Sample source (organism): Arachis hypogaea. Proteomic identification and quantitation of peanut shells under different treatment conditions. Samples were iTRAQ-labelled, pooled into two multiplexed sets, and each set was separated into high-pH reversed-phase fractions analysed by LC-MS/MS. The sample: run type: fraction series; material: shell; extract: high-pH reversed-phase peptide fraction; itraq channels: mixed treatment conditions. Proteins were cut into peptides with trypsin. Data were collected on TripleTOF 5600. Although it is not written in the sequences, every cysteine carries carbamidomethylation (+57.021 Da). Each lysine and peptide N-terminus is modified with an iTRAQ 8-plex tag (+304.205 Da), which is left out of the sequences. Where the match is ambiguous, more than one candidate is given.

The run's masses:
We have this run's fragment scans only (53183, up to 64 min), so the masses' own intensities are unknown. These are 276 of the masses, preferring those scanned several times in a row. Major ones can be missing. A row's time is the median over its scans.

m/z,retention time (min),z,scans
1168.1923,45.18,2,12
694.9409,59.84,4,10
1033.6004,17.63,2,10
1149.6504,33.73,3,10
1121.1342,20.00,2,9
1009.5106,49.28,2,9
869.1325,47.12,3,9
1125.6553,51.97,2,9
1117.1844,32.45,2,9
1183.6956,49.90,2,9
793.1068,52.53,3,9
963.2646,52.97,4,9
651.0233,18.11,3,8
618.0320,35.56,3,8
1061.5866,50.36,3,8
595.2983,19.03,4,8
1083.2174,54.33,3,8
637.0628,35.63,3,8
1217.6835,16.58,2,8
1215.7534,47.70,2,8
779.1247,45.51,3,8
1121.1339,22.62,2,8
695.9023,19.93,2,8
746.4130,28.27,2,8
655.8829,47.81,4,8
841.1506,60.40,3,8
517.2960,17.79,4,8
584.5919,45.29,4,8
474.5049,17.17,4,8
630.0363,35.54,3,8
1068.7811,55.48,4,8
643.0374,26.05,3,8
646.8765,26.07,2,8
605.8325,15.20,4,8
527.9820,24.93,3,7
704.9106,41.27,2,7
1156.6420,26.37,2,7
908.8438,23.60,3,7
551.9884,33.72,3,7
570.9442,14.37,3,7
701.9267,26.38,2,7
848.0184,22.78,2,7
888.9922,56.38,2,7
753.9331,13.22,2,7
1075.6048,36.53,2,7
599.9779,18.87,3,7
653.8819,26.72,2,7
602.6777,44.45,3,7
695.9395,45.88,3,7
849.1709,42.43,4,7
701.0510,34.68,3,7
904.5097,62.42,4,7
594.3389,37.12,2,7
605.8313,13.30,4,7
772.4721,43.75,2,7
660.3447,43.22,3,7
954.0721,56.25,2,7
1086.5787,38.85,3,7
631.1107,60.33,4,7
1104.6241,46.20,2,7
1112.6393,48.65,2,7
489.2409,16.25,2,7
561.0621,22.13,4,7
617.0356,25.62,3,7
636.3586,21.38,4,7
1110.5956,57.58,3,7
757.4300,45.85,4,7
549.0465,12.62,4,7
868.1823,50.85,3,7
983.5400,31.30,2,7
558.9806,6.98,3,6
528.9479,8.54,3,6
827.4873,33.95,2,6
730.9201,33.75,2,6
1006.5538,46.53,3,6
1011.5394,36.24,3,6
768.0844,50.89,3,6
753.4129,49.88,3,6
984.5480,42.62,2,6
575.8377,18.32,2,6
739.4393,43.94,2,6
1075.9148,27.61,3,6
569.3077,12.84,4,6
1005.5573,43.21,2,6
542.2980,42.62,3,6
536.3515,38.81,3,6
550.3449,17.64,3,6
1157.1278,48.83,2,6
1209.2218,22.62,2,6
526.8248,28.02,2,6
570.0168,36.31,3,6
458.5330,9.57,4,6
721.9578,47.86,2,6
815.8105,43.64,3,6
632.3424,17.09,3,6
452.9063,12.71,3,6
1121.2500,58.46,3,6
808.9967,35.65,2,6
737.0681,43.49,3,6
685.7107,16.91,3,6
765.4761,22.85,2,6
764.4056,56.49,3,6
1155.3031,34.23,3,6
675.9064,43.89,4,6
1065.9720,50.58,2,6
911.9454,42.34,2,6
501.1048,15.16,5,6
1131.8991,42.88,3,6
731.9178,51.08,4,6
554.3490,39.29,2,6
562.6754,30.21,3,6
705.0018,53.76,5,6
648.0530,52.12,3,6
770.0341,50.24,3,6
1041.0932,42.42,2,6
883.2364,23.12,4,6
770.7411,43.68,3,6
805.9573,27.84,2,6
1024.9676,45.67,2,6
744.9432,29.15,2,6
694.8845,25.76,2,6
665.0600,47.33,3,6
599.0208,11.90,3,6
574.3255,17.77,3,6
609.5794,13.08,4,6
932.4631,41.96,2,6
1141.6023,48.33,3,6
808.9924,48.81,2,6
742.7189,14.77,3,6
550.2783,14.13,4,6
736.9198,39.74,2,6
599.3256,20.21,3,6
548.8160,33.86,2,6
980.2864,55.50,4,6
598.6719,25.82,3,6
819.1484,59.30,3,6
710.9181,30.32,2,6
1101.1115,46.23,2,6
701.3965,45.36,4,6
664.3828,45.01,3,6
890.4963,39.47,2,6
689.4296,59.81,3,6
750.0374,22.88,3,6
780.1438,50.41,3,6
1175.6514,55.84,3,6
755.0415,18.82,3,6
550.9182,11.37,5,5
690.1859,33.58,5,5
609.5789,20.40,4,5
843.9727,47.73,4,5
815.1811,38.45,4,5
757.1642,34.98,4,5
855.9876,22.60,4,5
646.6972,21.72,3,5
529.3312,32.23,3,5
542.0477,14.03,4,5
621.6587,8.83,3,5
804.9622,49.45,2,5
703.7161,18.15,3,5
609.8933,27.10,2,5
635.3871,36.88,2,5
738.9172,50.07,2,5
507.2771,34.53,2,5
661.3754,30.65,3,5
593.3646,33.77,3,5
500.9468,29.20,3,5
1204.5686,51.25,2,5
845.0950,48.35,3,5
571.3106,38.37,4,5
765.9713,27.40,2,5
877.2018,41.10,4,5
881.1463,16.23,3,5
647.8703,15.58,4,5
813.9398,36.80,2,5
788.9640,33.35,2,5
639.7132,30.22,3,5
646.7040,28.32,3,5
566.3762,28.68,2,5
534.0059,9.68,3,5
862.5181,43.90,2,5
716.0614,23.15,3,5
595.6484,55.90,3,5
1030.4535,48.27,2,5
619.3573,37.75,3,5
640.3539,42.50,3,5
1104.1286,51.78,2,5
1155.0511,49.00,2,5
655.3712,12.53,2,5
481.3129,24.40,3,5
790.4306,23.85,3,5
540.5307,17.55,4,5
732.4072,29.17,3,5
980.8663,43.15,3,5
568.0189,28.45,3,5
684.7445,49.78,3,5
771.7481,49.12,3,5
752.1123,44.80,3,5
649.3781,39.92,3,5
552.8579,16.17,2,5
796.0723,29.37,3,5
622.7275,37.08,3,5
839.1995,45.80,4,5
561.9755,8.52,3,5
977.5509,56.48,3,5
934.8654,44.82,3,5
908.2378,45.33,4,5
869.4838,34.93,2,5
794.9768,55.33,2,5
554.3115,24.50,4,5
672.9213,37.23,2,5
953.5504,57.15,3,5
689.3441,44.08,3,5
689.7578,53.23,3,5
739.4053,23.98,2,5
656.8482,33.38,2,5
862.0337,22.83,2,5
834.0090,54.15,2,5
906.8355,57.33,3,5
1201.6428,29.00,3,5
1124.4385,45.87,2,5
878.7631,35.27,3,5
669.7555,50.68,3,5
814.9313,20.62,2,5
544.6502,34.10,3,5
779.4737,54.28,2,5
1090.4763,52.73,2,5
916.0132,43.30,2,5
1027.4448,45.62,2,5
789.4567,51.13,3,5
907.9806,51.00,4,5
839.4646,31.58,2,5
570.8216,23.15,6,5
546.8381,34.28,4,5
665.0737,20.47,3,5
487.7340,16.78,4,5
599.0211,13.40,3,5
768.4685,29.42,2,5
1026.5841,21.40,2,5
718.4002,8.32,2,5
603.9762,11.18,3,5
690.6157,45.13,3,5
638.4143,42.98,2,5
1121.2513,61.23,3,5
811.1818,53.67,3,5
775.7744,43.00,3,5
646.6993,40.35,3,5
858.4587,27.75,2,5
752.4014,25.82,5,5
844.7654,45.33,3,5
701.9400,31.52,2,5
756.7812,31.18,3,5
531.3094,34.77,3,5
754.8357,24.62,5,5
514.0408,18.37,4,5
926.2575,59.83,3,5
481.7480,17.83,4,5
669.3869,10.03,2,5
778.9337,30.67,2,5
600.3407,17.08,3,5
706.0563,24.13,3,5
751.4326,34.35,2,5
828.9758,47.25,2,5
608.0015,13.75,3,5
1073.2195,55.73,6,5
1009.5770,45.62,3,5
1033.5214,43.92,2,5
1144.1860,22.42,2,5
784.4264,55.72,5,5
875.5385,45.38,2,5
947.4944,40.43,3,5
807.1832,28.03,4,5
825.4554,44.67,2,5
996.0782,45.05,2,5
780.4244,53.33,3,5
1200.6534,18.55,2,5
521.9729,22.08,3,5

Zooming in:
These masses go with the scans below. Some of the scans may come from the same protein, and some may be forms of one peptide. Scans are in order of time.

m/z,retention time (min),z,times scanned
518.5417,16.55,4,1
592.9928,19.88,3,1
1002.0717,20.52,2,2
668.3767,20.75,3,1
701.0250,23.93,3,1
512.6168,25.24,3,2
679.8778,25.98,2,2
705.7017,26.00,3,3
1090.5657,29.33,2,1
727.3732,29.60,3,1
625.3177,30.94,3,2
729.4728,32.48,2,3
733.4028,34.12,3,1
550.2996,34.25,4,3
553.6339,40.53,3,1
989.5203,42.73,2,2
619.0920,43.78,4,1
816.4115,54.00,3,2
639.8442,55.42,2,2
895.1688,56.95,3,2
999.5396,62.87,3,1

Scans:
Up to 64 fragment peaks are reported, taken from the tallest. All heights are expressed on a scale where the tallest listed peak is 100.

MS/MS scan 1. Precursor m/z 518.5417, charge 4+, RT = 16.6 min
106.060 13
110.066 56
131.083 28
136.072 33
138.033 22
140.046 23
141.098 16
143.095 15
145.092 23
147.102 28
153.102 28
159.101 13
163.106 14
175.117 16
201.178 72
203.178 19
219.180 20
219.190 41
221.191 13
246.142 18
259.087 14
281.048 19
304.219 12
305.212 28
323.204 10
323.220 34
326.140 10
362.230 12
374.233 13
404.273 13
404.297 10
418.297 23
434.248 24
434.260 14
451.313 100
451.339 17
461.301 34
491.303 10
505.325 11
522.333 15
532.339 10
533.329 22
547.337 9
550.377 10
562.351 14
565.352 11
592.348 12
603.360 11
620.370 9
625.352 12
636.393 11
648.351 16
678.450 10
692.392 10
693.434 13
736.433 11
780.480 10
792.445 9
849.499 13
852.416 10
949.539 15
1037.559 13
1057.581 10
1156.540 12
Candidate: no reliable match

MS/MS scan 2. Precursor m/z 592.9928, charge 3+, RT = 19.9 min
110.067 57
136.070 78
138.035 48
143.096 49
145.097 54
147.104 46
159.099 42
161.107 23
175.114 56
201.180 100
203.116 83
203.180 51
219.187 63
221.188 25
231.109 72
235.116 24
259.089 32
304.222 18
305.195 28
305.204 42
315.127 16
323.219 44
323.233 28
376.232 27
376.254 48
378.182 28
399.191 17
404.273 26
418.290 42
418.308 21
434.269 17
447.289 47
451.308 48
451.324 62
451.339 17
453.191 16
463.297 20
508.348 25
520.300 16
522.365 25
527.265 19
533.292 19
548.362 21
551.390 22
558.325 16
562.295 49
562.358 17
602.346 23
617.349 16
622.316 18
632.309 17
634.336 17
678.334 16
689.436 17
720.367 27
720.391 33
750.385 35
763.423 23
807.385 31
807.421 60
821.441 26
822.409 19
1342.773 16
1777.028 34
Candidate: AASGSEHSTPPK
Confidence in the match: possible, 50%
Protein: Uncharacterized protein (Ahy_A03g015218, A0A445E079), if the peptide is right
Marked peaks:
- 323.219: y(3)^2+
- 376.254: b(1)
- 447.289: b(2)
- 451.324: y(1)
- 548.362: y(2)
- 807.421: b(6)

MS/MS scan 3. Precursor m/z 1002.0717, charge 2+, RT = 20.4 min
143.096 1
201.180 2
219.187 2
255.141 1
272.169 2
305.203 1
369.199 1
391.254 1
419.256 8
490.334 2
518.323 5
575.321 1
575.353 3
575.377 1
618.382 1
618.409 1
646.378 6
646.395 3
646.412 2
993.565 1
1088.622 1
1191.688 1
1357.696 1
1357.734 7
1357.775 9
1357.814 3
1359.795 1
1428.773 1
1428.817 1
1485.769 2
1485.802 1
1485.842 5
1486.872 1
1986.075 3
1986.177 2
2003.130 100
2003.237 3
Candidate: NVGAPATYIAQVQNPR
Confidence in the match: probable, 90%
Protein: a variant or close relative of Subtilisin-like protease SBT5.3 (Ahy_B04g069032, A0A444ZBE7)
Marked peaks:
- 255.141: y(2)-NH3
- 272.169: y(2)
- 391.254: a(1)
- 419.256: b(1)
- 490.334: a(2)
- 518.323: b(2)
- 575.353: b(3)
- 646.378: b(4)
- 1191.688: b(9)
- 1357.734: y(12)
- 1428.773: y(13)
- 1485.769: y(14)

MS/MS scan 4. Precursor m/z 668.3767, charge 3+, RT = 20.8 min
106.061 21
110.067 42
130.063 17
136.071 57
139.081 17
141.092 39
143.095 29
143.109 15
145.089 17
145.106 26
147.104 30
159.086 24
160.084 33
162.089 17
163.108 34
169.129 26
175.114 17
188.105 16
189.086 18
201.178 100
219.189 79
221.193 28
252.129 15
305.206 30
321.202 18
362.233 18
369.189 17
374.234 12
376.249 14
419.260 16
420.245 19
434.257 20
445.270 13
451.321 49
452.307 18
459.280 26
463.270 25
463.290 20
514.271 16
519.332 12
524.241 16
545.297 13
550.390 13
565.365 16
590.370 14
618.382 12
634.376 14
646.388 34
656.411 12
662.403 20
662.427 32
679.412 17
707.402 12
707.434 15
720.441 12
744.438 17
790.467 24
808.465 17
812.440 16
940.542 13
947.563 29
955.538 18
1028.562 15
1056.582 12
Candidate: NVGAPATYIAQVQNPR
Confidence in the match: likely, 70%
Protein: a variant or close relative of Subtilisin-like protease SBT5.3 (Ahy_B04g069032, A0A444ZBE7), if the peptide is right
Marked peaks:
- 369.189: y(3)-NH3
- 419.260: b(1)
- 463.270: y(8)^2+
- 514.271: y(4)
- 646.388: b(4)
- 812.440: y(7)

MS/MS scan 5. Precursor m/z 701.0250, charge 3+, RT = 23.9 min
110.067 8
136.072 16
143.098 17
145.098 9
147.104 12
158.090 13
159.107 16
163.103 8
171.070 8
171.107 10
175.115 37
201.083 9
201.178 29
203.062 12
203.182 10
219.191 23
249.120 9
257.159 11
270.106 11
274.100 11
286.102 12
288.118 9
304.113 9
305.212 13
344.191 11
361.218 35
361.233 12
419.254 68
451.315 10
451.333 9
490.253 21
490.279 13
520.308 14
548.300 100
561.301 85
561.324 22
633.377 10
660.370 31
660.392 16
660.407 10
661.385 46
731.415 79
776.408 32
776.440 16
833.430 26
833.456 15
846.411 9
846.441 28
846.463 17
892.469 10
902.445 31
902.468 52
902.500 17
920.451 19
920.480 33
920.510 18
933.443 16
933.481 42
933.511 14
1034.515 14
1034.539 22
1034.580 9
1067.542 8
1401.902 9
Candidate: NELDGSFTSDAVAESVR
Confidence in the match: confident, 99%
Protein: a variant or close relative of Glycosyltransferase (Ahy_B03g062857, A0A444ZVQ8)
Marked peaks:
- 158.090: y(1)-NH3
- 257.159: y(2)-NH3
- 286.102: internal-TSD-H2O
- 288.118: internal-AES
- 304.113: internal-TSD
- 305.212: cleaved tag
- 344.191: y(3)-NH3
- 361.218: y(3)
- 419.254: b(1)
- 490.253: y(4)
- 520.308: a(2)
- 548.300: b(2)
- 561.301: y(5)
- 633.377: a(3)
- 660.370: y(6)
- 661.385: b(3)
- 731.415: y(7)
- 776.408: b(4)
- 833.430: b(5)
- 846.441: y(8)
- 892.469: a(6)
- 902.445: b(6)-H2O
- 920.451: b(6)
- 933.481: y(9)
- 1034.515: y(10)
- 1067.542: b(7)

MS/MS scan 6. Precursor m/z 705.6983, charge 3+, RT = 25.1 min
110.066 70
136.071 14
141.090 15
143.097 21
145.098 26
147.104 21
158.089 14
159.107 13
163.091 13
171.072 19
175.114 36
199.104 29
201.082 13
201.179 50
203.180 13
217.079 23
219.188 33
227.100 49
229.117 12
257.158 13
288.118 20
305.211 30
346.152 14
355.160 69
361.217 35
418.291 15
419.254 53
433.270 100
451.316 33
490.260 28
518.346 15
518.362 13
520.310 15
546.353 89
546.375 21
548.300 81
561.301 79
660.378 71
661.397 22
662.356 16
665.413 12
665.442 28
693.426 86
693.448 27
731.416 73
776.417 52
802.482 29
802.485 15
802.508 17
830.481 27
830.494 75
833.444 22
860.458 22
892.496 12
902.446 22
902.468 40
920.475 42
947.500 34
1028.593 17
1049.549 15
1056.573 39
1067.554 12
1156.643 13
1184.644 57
Candidate: NELDGSFTSEAVAESVR
Confidence in the match: confident, 99%
Protein: Glycosyltransferase (Ahy_B03g062857, A0A444ZVQ8)
Marked peaks:
- 257.158: y(2)-NH3
- 361.217: y(3)
- 419.254: b(1)
- 490.260: y(4)
- 520.310: a(2)
- 548.300: b(2)
- 561.301: y(5)
- 660.378: y(6)
- 661.397: b(3)
- 731.416: y(7)
- 776.417: b(4)
- 833.444: b(5)
- 860.458: y(8)
- 902.446: b(6)-H2O
- 920.475: b(6)
- 947.500: y(9)
- 1049.549: b(7)-H2O
- 1067.554: b(7)

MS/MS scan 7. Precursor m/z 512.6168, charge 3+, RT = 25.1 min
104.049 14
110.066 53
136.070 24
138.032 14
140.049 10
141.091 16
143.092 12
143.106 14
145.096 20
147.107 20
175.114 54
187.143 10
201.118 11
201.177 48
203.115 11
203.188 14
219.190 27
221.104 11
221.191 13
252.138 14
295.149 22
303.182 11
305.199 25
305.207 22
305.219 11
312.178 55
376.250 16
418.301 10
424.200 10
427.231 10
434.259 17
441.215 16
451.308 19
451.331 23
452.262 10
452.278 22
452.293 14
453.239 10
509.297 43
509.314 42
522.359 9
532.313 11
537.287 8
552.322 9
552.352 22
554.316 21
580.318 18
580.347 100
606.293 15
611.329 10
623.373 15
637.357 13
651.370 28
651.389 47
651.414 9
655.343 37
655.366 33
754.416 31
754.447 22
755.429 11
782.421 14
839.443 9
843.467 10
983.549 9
Candidate: FGAAMVTLEHR
Confidence in the match: confident, 99%
Protein: Putative serine protease (DS421_19g670170, A0A6B9VEQ8)
Marked peaks:
- 295.149: y(2)-NH3
- 312.178: y(2)
- 424.200: y(3)-NH3
- 441.215: y(3)
- 452.278: b(1)
- 509.297: b(2)
- 537.287: y(4)-NH3
- 552.352: a(3)
- 580.347: b(3)
- 651.370: b(4)
- 655.343: y(5)
- 754.416: y(6)
- 782.421: b(5)

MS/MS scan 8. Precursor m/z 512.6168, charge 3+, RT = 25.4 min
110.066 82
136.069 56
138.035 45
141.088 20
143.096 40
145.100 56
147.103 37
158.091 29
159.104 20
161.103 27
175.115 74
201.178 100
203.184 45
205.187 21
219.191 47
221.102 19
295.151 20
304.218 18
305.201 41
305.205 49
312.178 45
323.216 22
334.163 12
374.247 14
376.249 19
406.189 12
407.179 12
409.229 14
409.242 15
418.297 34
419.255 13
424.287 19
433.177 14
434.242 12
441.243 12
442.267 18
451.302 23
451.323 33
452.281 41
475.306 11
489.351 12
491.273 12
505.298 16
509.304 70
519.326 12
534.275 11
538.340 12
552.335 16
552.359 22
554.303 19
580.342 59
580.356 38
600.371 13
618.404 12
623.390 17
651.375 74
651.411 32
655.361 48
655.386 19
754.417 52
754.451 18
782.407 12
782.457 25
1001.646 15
The same precursor as scan 7 and at about the same time. The peaks in common include scan 7's b(1), b(2), b(3), b(4), b(5), y(2) and y(6).
Candidate: FGAAMVTLEHR
Confidence in the match: confident, 99%
Protein: Putative serine protease (DS421_19g670170, A0A6B9VEQ8)
Marked peaks:
- 158.091: y(1)-NH3
- 295.151: y(2)-NH3
- 312.178: y(2)
- 424.287: a(1)
- 452.281: b(1)
- 509.304: b(2)
- 534.275: y(10)-NH3^2+
- 552.335: a(3)
- 554.303: y(4)
- 580.342: b(3)
- 651.375: b(4)
- 655.361: y(5)
- 754.417: y(6)
- 782.407: b(5)

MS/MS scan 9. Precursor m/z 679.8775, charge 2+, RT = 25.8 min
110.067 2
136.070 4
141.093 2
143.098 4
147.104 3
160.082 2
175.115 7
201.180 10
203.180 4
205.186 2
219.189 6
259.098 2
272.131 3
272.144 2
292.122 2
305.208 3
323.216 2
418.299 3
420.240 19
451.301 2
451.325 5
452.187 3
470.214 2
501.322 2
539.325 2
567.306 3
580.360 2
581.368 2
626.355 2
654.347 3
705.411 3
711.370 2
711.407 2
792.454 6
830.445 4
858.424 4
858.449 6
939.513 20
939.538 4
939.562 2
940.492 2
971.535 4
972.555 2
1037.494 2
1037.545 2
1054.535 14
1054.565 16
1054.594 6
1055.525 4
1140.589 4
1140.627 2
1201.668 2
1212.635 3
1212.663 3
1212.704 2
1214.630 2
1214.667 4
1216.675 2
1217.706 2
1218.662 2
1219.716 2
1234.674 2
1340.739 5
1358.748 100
Candidate: DFSGFIVNR
Confidence in the match: confident, 99%
Protein: 3-hydroxybutyryl-CoA dehydrogenase (Ahy_A03g014618, A0A445DYE4)
Marked peaks:
- 272.131: y(2)-NH3
- 420.240: b(1)
- 501.322: y(4)
- 539.325: a(2)
- 567.306: b(2)
- 626.355: a(3)
- 654.347: b(3)
- 705.411: y(6)
- 711.370: b(4)
- 792.454: y(7)
- 830.445: a(5)
- 858.424: b(5)
- 939.513: y(8)
- 971.535: b(6)
- 1358.748: parent

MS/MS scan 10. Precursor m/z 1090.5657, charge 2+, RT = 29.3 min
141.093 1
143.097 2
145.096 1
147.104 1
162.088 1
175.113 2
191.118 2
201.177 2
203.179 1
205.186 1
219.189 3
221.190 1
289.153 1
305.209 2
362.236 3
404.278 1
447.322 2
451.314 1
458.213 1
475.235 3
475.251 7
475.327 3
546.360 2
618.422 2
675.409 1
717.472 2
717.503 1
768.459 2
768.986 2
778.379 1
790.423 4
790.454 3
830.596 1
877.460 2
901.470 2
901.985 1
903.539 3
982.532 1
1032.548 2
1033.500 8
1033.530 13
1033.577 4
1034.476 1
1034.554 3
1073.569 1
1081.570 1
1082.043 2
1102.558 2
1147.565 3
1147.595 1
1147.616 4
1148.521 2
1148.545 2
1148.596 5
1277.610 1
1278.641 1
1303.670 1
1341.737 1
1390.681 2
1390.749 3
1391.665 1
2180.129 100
Candidate: GLAEDIEN(deam)GVVSTDWNR
Confidence in the match: confident, 98%
Protein: SNU114 homolog (Ahy_A01g001309, A0A445EN56)
Marked peaks:
- 362.236: b(1)
- 447.322: a(2)
- 458.213: y(3)-NH3
- 475.235: y(3)
- 475.327: b(2)
- 546.360: b(3)
- 675.409: b(4)
- 790.423: b(5)
- 1032.548: b(7)
- 1033.500: y(9)
- 1082.043: parent-NH3^2+
- 1147.565: b(8)
- 1148.521: y(10)
- 1303.670: b(10)
- 1390.681: y(12)

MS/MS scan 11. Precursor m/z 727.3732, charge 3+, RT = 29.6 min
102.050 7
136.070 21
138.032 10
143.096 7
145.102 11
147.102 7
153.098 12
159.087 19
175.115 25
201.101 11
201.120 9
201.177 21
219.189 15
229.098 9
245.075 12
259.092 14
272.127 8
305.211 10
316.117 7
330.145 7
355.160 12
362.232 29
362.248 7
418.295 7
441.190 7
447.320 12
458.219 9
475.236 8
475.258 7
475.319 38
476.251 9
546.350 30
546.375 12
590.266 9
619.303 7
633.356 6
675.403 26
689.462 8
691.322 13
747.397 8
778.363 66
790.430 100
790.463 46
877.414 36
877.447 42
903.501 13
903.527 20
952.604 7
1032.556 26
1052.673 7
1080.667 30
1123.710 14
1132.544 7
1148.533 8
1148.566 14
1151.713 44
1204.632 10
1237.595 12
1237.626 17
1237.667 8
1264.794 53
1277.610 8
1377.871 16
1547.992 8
The same neutral mass as scan 10, in a different charge state and at about the same time. The peaks in common include scan 10's b(1), b(2), b(3), b(4), b(5), b(7), y(3) and y(10).
Candidate: GLAEDIEN(deam)GVVSTDWNR
Confidence in the match: probable, 90%
Protein: SNU114 homolog (Ahy_A01g001309, A0A445EN56)
Marked peaks:
- 305.211: cleaved tag
- 362.232: b(1)
- 447.320: a(2)
- 458.219: y(3)-NH3
- 475.236: y(3)
- 475.319: b(2)
- 546.350: b(3)
- 590.266: y(4)
- 675.403: b(4)
- 691.322: y(5)
- 778.363: y(6)
- 790.430: b(5)
- 877.414: y(7)
- 903.501: b(6)
- 1032.556: b(7)
- 1148.533: y(10)

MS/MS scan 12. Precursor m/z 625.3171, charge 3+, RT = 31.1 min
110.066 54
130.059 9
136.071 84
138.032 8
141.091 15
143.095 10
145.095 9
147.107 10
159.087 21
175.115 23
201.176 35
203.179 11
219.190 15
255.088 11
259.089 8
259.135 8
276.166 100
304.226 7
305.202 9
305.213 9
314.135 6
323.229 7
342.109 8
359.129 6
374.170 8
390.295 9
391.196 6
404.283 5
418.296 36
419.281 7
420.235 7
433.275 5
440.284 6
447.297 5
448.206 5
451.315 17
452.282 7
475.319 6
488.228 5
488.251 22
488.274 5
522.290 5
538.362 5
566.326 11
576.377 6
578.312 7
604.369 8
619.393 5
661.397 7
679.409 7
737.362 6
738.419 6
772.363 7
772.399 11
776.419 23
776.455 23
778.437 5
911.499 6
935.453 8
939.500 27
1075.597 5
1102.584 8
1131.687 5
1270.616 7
Candidate: LWGDYYFHPDTR
Confidence in the match: confident, 99%
Protein: SNU114 homolog (Ahy_A01g001309, A0A445EN56)
Marked peaks:
- 276.166: y(2)
- 305.213: cleaved tag
- 314.135: internal-PDT
- 374.170: y(3)-NH3
- 390.295: a(1)
- 391.196: y(3)
- 418.296: b(1)
- 488.251: y(4)
- 576.377: a(2)
- 604.369: b(2)
- 661.397: b(3)
- 772.363: y(6)
- 776.419: b(4)
- 935.453: y(7)
- 939.500: b(5)

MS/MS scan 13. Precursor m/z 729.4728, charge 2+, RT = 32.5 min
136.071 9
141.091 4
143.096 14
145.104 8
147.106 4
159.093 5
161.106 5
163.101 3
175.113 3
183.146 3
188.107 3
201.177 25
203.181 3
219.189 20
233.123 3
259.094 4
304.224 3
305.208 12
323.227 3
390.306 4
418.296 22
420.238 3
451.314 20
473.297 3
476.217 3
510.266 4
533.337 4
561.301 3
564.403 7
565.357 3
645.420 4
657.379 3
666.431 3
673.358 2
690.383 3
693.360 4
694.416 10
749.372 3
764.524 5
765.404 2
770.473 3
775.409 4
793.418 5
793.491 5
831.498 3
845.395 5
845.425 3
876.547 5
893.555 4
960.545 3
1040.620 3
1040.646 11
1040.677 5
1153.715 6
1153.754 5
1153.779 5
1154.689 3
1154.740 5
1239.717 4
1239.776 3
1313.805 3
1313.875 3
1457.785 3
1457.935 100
Candidate: IFEVTLK
Confidence in the match: confident, 98%
Protein: Subtilisin-like protease SBT5.3 (Ahy_B04g069032, A0A444ZBE7)
Marked peaks:
- 390.306: a(1)
- 418.296: b(1)
- 451.314: y(1)
- 564.403: y(2)
- 565.357: b(2)
- 694.416: b(3)
- 764.524: y(4)
- 793.491: b(4)
- 876.547: y(5)-NH3
- 893.555: y(5)
- 1040.620: y(6)

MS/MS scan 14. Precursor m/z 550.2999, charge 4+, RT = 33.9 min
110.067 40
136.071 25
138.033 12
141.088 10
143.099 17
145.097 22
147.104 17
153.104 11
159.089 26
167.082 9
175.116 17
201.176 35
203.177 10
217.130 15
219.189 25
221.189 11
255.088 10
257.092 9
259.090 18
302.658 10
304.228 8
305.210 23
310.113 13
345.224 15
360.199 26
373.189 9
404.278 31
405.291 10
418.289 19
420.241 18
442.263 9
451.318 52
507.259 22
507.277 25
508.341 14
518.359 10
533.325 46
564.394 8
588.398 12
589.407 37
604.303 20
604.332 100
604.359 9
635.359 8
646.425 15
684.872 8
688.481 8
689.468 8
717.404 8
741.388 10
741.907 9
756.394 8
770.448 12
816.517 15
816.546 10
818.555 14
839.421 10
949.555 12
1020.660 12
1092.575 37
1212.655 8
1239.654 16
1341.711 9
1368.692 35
Candidate: IDIHGHDFELIPFGAGR
Confidence in the match: confident, 99%
Protein: Cytochrome P450 (Ahy_A02g006288, A0A445E9I3)
Marked peaks:
- 175.116: y(1)
- 302.658: y(6)^2+
- 305.210: cleaved tag
- 310.113: internal-GHD
- 360.199: y(4)
- 373.189: internal-PFGA
- 418.289: b(1)
- 507.259: y(5)
- 533.325: b(2)
- 604.332: y(6)
- 717.404: y(7)
- 741.388: b(10)^2+
- 1092.575: b(7)
- 1239.654: b(8)
- 1368.692: b(9)

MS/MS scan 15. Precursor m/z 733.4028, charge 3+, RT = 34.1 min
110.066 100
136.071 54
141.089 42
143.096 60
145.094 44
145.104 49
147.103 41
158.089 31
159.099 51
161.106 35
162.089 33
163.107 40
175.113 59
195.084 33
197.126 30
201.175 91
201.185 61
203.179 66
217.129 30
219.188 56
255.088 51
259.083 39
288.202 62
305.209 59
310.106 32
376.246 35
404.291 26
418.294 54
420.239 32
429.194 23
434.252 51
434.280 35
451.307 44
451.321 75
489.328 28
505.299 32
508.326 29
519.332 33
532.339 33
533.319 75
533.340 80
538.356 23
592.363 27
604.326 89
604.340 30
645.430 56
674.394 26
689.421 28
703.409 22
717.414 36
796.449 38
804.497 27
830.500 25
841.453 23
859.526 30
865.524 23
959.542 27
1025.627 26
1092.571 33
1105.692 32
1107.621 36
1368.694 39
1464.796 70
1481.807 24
Same neutral mass as scan 14, in a different charge state and at about the same time. Recurring here: that scan's b(1), b(2), b(7), b(9), y(6) and y(7).
Candidate: IDIHGHDFELIPFGAGR
Confidence in the match: probable, 90%
Protein: Cytochrome P450 (Ahy_A02g006288, A0A445E9I3)
Marked peaks:
- 158.089: y(1)-NH3
- 418.294: b(1)
- 533.319: b(2)
- 604.326: y(6)
- 717.414: y(7)
- 830.500: y(8)
- 959.542: y(9)
- 1092.571: b(7)
- 1368.694: b(9)
- 1481.807: b(10)

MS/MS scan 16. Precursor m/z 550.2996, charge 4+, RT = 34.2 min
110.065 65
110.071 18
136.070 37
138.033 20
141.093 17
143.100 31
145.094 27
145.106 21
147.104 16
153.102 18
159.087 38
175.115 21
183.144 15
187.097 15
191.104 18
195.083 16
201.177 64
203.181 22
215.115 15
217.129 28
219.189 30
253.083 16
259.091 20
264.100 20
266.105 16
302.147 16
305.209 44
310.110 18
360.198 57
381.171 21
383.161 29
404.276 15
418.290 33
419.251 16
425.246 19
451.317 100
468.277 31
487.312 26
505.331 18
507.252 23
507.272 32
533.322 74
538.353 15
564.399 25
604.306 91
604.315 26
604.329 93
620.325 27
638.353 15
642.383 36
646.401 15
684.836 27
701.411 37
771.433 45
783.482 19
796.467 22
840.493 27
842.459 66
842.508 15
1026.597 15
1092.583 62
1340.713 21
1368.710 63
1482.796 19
Same precursor as scan 14 and at about the same time. Shared peaks include that scan's b(1), b(2), b(7), b(9), y(4) and y(5).
Candidate: IDIHGHDFELIPFGAGR
Confidence in the match: confident, 99%
Protein: Cytochrome P450 (Ahy_A02g006288, A0A445E9I3)
Marked peaks:
- 110.071: Imm-H
- 215.115: y(2)-NH3
- 360.198: y(4)
- 418.290: b(1)
- 505.331: a(2)
- 507.272: y(5)
- 533.322: b(2)
- 604.315: y(6)
- 620.325: b(8)^2+
- 646.401: b(3)
- 684.836: b(9)^2+
- 783.482: b(4)
- 840.493: b(5)
- 1092.583: b(7)
- 1368.710: b(9)

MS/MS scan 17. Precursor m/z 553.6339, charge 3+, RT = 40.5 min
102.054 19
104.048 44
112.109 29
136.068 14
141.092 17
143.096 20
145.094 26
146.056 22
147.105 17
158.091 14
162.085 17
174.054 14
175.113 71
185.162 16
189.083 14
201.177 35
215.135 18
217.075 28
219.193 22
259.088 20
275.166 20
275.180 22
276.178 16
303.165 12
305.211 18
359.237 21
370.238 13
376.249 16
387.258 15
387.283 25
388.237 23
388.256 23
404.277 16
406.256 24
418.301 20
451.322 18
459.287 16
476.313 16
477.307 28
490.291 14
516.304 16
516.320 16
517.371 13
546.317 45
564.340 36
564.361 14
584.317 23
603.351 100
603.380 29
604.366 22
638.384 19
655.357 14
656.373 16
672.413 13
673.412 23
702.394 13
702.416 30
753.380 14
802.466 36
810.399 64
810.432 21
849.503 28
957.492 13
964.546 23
Candidate: TASMDFVSELVR
Confidence in the match: confident, 99%
Protein: Importin N-terminal domain-containing protein (Ahy_A04g017260, A0A445DAJ0)
Marked peaks:
- 158.091: y(1)-NH3
- 370.238: y(3)-NH3
- 406.256: b(1)
- 459.287: b(2)-H2O
- 477.307: b(2)
- 516.320: y(4)
- 546.317: b(3)-H2O
- 564.340: b(3)
- 603.351: y(5)
- 702.416: y(6)
- 810.399: b(5)
- 849.503: y(7)

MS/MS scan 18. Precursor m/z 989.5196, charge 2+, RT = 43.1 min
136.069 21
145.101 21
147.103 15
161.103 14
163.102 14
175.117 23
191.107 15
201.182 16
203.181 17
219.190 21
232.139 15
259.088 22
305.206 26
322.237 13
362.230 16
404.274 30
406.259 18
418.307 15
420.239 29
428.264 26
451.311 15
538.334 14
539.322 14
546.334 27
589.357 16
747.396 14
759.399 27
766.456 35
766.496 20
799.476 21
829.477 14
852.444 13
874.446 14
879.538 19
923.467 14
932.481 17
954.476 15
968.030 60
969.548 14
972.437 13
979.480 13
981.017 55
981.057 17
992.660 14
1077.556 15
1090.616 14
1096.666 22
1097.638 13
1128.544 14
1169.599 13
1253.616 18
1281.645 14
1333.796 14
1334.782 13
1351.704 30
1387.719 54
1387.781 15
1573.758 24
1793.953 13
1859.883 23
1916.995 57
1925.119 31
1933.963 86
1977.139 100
Candidate: none found

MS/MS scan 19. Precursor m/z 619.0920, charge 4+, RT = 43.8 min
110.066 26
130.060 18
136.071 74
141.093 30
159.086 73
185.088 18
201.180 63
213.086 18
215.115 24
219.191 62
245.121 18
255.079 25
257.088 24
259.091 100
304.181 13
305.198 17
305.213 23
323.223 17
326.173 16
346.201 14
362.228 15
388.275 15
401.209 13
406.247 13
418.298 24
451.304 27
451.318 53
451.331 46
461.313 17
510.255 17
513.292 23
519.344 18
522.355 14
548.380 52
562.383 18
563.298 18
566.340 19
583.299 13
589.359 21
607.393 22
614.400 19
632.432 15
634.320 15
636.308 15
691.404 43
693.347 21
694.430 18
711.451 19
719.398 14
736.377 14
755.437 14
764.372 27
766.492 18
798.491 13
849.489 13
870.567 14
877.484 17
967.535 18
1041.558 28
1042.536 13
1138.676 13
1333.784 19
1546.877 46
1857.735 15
Candidate: unknown

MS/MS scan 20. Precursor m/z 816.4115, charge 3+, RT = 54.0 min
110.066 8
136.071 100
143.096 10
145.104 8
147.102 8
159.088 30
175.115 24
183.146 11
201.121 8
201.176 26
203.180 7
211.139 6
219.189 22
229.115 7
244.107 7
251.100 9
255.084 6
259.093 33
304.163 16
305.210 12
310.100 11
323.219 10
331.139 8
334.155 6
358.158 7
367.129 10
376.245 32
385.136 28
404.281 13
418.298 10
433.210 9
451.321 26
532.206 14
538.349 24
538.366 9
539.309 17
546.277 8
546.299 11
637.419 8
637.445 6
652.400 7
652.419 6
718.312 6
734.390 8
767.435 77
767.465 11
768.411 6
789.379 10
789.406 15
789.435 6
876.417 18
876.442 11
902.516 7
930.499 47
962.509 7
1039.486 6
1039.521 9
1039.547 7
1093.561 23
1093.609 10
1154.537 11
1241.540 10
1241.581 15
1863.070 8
Candidate: AYLDYYLSDYSGWLEER
Confidence in the match: confident, 99%
Protein: Tetraspanin-3 (Ahy_B08g094125, A0A444Y864)
Marked peaks:
- 304.163: y(2)
- 331.139: internal-SGW
- 376.245: b(1)
- 433.210: y(3)
- 539.309: b(2)
- 546.299: y(4)
- 652.400: b(3)
- 767.435: b(4)
- 789.379: y(6)
- 876.417: y(7)
- 930.499: b(5)
- 1039.486: y(8)
- 1093.561: b(6)
- 1241.540: y(10)

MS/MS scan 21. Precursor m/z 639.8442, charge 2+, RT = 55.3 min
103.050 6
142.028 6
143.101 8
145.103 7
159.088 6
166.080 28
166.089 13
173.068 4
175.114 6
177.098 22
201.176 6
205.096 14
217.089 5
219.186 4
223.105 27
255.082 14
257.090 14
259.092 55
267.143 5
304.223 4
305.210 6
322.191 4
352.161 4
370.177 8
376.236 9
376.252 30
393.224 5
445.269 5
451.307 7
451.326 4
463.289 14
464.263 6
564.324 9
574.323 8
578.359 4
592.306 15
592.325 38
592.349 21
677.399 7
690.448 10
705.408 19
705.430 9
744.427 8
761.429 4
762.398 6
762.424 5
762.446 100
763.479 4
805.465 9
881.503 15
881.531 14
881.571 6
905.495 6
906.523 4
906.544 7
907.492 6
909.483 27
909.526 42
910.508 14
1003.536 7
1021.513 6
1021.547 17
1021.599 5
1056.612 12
Candidate: ASELGFFGF
Confidence in the match: confident, 99%
Protein: Translocon Sec61/SecY plug domain-containing protein (Ahy_A07g037217, A0A445CI34)
Marked peaks:
- 166.089: y(1)
- 205.096: y(2)-H2O
- 223.105: y(2)
- 305.210: cleaved tag
- 370.177: y(3)
- 376.252: b(1)
- 445.269: b(2)-H2O
- 463.289: b(2)
- 564.324: a(3)
- 574.323: b(3)-H2O
- 592.325: b(3)
- 705.408: b(4)
- 744.427: b(5)-H2O
- 762.424: b(5)
- 881.503: a(6)
- 909.483: b(6)

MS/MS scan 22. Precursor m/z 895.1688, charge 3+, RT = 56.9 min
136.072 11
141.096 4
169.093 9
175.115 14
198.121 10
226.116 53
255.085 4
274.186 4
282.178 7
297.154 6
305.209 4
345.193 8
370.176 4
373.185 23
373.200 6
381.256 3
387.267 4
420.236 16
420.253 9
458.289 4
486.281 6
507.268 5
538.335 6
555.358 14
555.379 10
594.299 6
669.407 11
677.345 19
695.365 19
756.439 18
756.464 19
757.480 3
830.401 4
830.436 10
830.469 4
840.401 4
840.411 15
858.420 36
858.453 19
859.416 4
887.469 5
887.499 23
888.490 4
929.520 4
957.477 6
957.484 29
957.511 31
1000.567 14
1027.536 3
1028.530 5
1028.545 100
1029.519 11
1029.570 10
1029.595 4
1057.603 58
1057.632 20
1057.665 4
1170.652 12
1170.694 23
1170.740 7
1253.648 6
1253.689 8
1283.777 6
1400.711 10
Candidate: DSSTYVAPQFLLGLMSNPALVR
Confidence in the match: confident, 99%
Protein: SNU114 homolog (Ahy_A01g001309, A0A445EN56)
Marked peaks:
- 274.186: y(2)
- 370.176: internal-SNPA
- 373.185: internal-PQF
- 387.267: y(3)
- 420.236: b(1)
- 507.268: b(2)
- 538.335: y(5)-NH3
- 555.358: y(5)
- 594.299: b(3)
- 669.407: y(6)
- 677.345: b(4)-H2O
- 695.365: b(4)
- 756.439: y(7)
- 840.401: b(5)-H2O
- 858.420: b(5)
- 887.469: y(8)
- 957.484: b(6)
- 1000.567: y(9)
- 1028.530: b(7)
- 1057.603: y(10)
- 1170.652: y(11)
- 1253.648: b(9)
- 1400.711: b(10)

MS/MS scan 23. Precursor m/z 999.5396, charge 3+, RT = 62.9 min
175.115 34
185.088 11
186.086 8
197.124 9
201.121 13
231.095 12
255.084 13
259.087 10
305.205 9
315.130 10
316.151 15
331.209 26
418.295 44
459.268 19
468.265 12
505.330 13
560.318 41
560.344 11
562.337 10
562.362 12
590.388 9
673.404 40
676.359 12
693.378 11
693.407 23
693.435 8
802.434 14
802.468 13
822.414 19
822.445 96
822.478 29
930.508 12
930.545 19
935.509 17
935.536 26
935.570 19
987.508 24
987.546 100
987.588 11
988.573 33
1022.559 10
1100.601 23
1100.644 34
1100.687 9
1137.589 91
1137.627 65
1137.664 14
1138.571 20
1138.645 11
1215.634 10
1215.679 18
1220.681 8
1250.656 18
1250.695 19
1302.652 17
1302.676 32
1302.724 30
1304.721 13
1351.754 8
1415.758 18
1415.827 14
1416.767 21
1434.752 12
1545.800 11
Candidate: LSGMEISDLTTELSDLGQEITQGVR
Confidence in the match: confident, 99%
Protein: Transmembrane protein (Ahy_A10g048698, A0A445B5N0)
Marked peaks:
- 186.086: internal-GQ
- 315.130: internal-GQE
- 316.151: internal-ISD
- 331.209: y(3)
- 418.295: b(1)
- 459.268: y(4)
- 505.330: b(2)
- 560.318: y(5)
- 673.404: y(6)
- 693.378: b(4)
- 802.434: y(7)
- 822.445: b(5)
- 930.508: y(8)
- 935.509: b(6)
- 987.508: y(9)
- 1022.559: b(7)
- 1100.601: y(10)
- 1137.589: b(8)
- 1215.634: y(11)
- 1250.656: b(9)
- 1302.676: y(12)
- 1415.758: y(13)
- 1416.767: y(13) 13C
- 1434.752: b(11)-H2O

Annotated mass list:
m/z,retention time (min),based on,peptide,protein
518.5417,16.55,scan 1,not assigned,-
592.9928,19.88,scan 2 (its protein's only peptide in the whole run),AASGSEHSTPPK (uncertain),"Uncharacterized protein (A0A445E079), if the peptide is right (rests on one peptide)"
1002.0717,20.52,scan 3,NVGAPATYIAQVQNPR,a variant or close relative of Subtilisin-like protease SBT5.3 (A0A444ZBE7)
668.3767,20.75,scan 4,NVGAPATYIAQVQNPR (uncertain),"a variant or close relative of Subtilisin-like protease SBT5.3 (A0A444ZBE7), if the peptide is right"
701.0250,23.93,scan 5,NELDGSFTSDAVAESVR,a variant or close relative of Glycosyltransferase (A0A444ZVQ8)
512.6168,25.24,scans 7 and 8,FGAAMVTLEHR,Putative serine protease (A0A6B9VEQ8)
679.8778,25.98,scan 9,DFSGFIVNR,3-hydroxybutyryl-CoA dehydrogenase (A0A445DYE4)
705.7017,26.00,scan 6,NELDGSFTSEAVAESVR,Glycosyltransferase (A0A444ZVQ8)
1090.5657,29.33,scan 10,GLAEDIEN(deam)GVVSTDWNR,SNU114 homolog (A0A445EN56)
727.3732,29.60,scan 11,GLAEDIEN(deam)GVVSTDWNR,SNU114 homolog (A0A445EN56)
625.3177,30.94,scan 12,LWGDYYFHPDTR,SNU114 homolog (A0A445EN56)
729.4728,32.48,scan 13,IFEVTLK,Subtilisin-like protease SBT5.3 (A0A444ZBE7)
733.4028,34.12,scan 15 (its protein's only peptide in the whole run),IDIHGHDFELIPFGAGR,Cytochrome P450 (A0A445E9I3) (rests on one peptide)
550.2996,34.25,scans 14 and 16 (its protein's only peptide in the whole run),IDIHGHDFELIPFGAGR,Cytochrome P450 (A0A445E9I3) (rests on one peptide)
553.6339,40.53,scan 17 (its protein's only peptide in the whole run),TASMDFVSELVR,Importin N-terminal domain-containing protein (A0A445DAJ0) (rests on one peptide)
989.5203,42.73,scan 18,not assigned,-
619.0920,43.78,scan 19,not assigned,-
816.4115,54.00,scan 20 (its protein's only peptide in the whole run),AYLDYYLSDYSGWLEER,Tetraspanin-3 (A0A444Y864) (rests on one peptide)
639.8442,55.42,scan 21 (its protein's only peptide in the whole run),ASELGFFGF,Translocon Sec61/SecY plug domain-containing protein (A0A445CI34) (rests on one peptide)
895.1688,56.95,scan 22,DSSTYVAPQFLLGLMSNPALVR,SNU114 homolog (A0A445EN56)
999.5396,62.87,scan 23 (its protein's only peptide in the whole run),LSGMEISDLTTELSDLGQEITQGVR,Transmembrane protein (A0A445B5N0) (rests on one peptide)

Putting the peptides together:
- Scans 3 and 13: 2 peptides of Subtilisin-like protease SBT5.3 (Ahy_B04g069032, A0A444ZBE7) or of its close relatives. Scan 4 may belong here too.
- Scans 5 and 6: 2 peptides of Glycosyltransferase (Ahy_B03g062857, A0A444ZVQ8) or of its close relatives.
- Scans 10, 11, 12 and 22: 3 peptides of SNU114 homolog (Ahy_A01g001309, A0A445EN56). These scans cover residues 128-149, 367-378 and 719-735 of its 997 residues.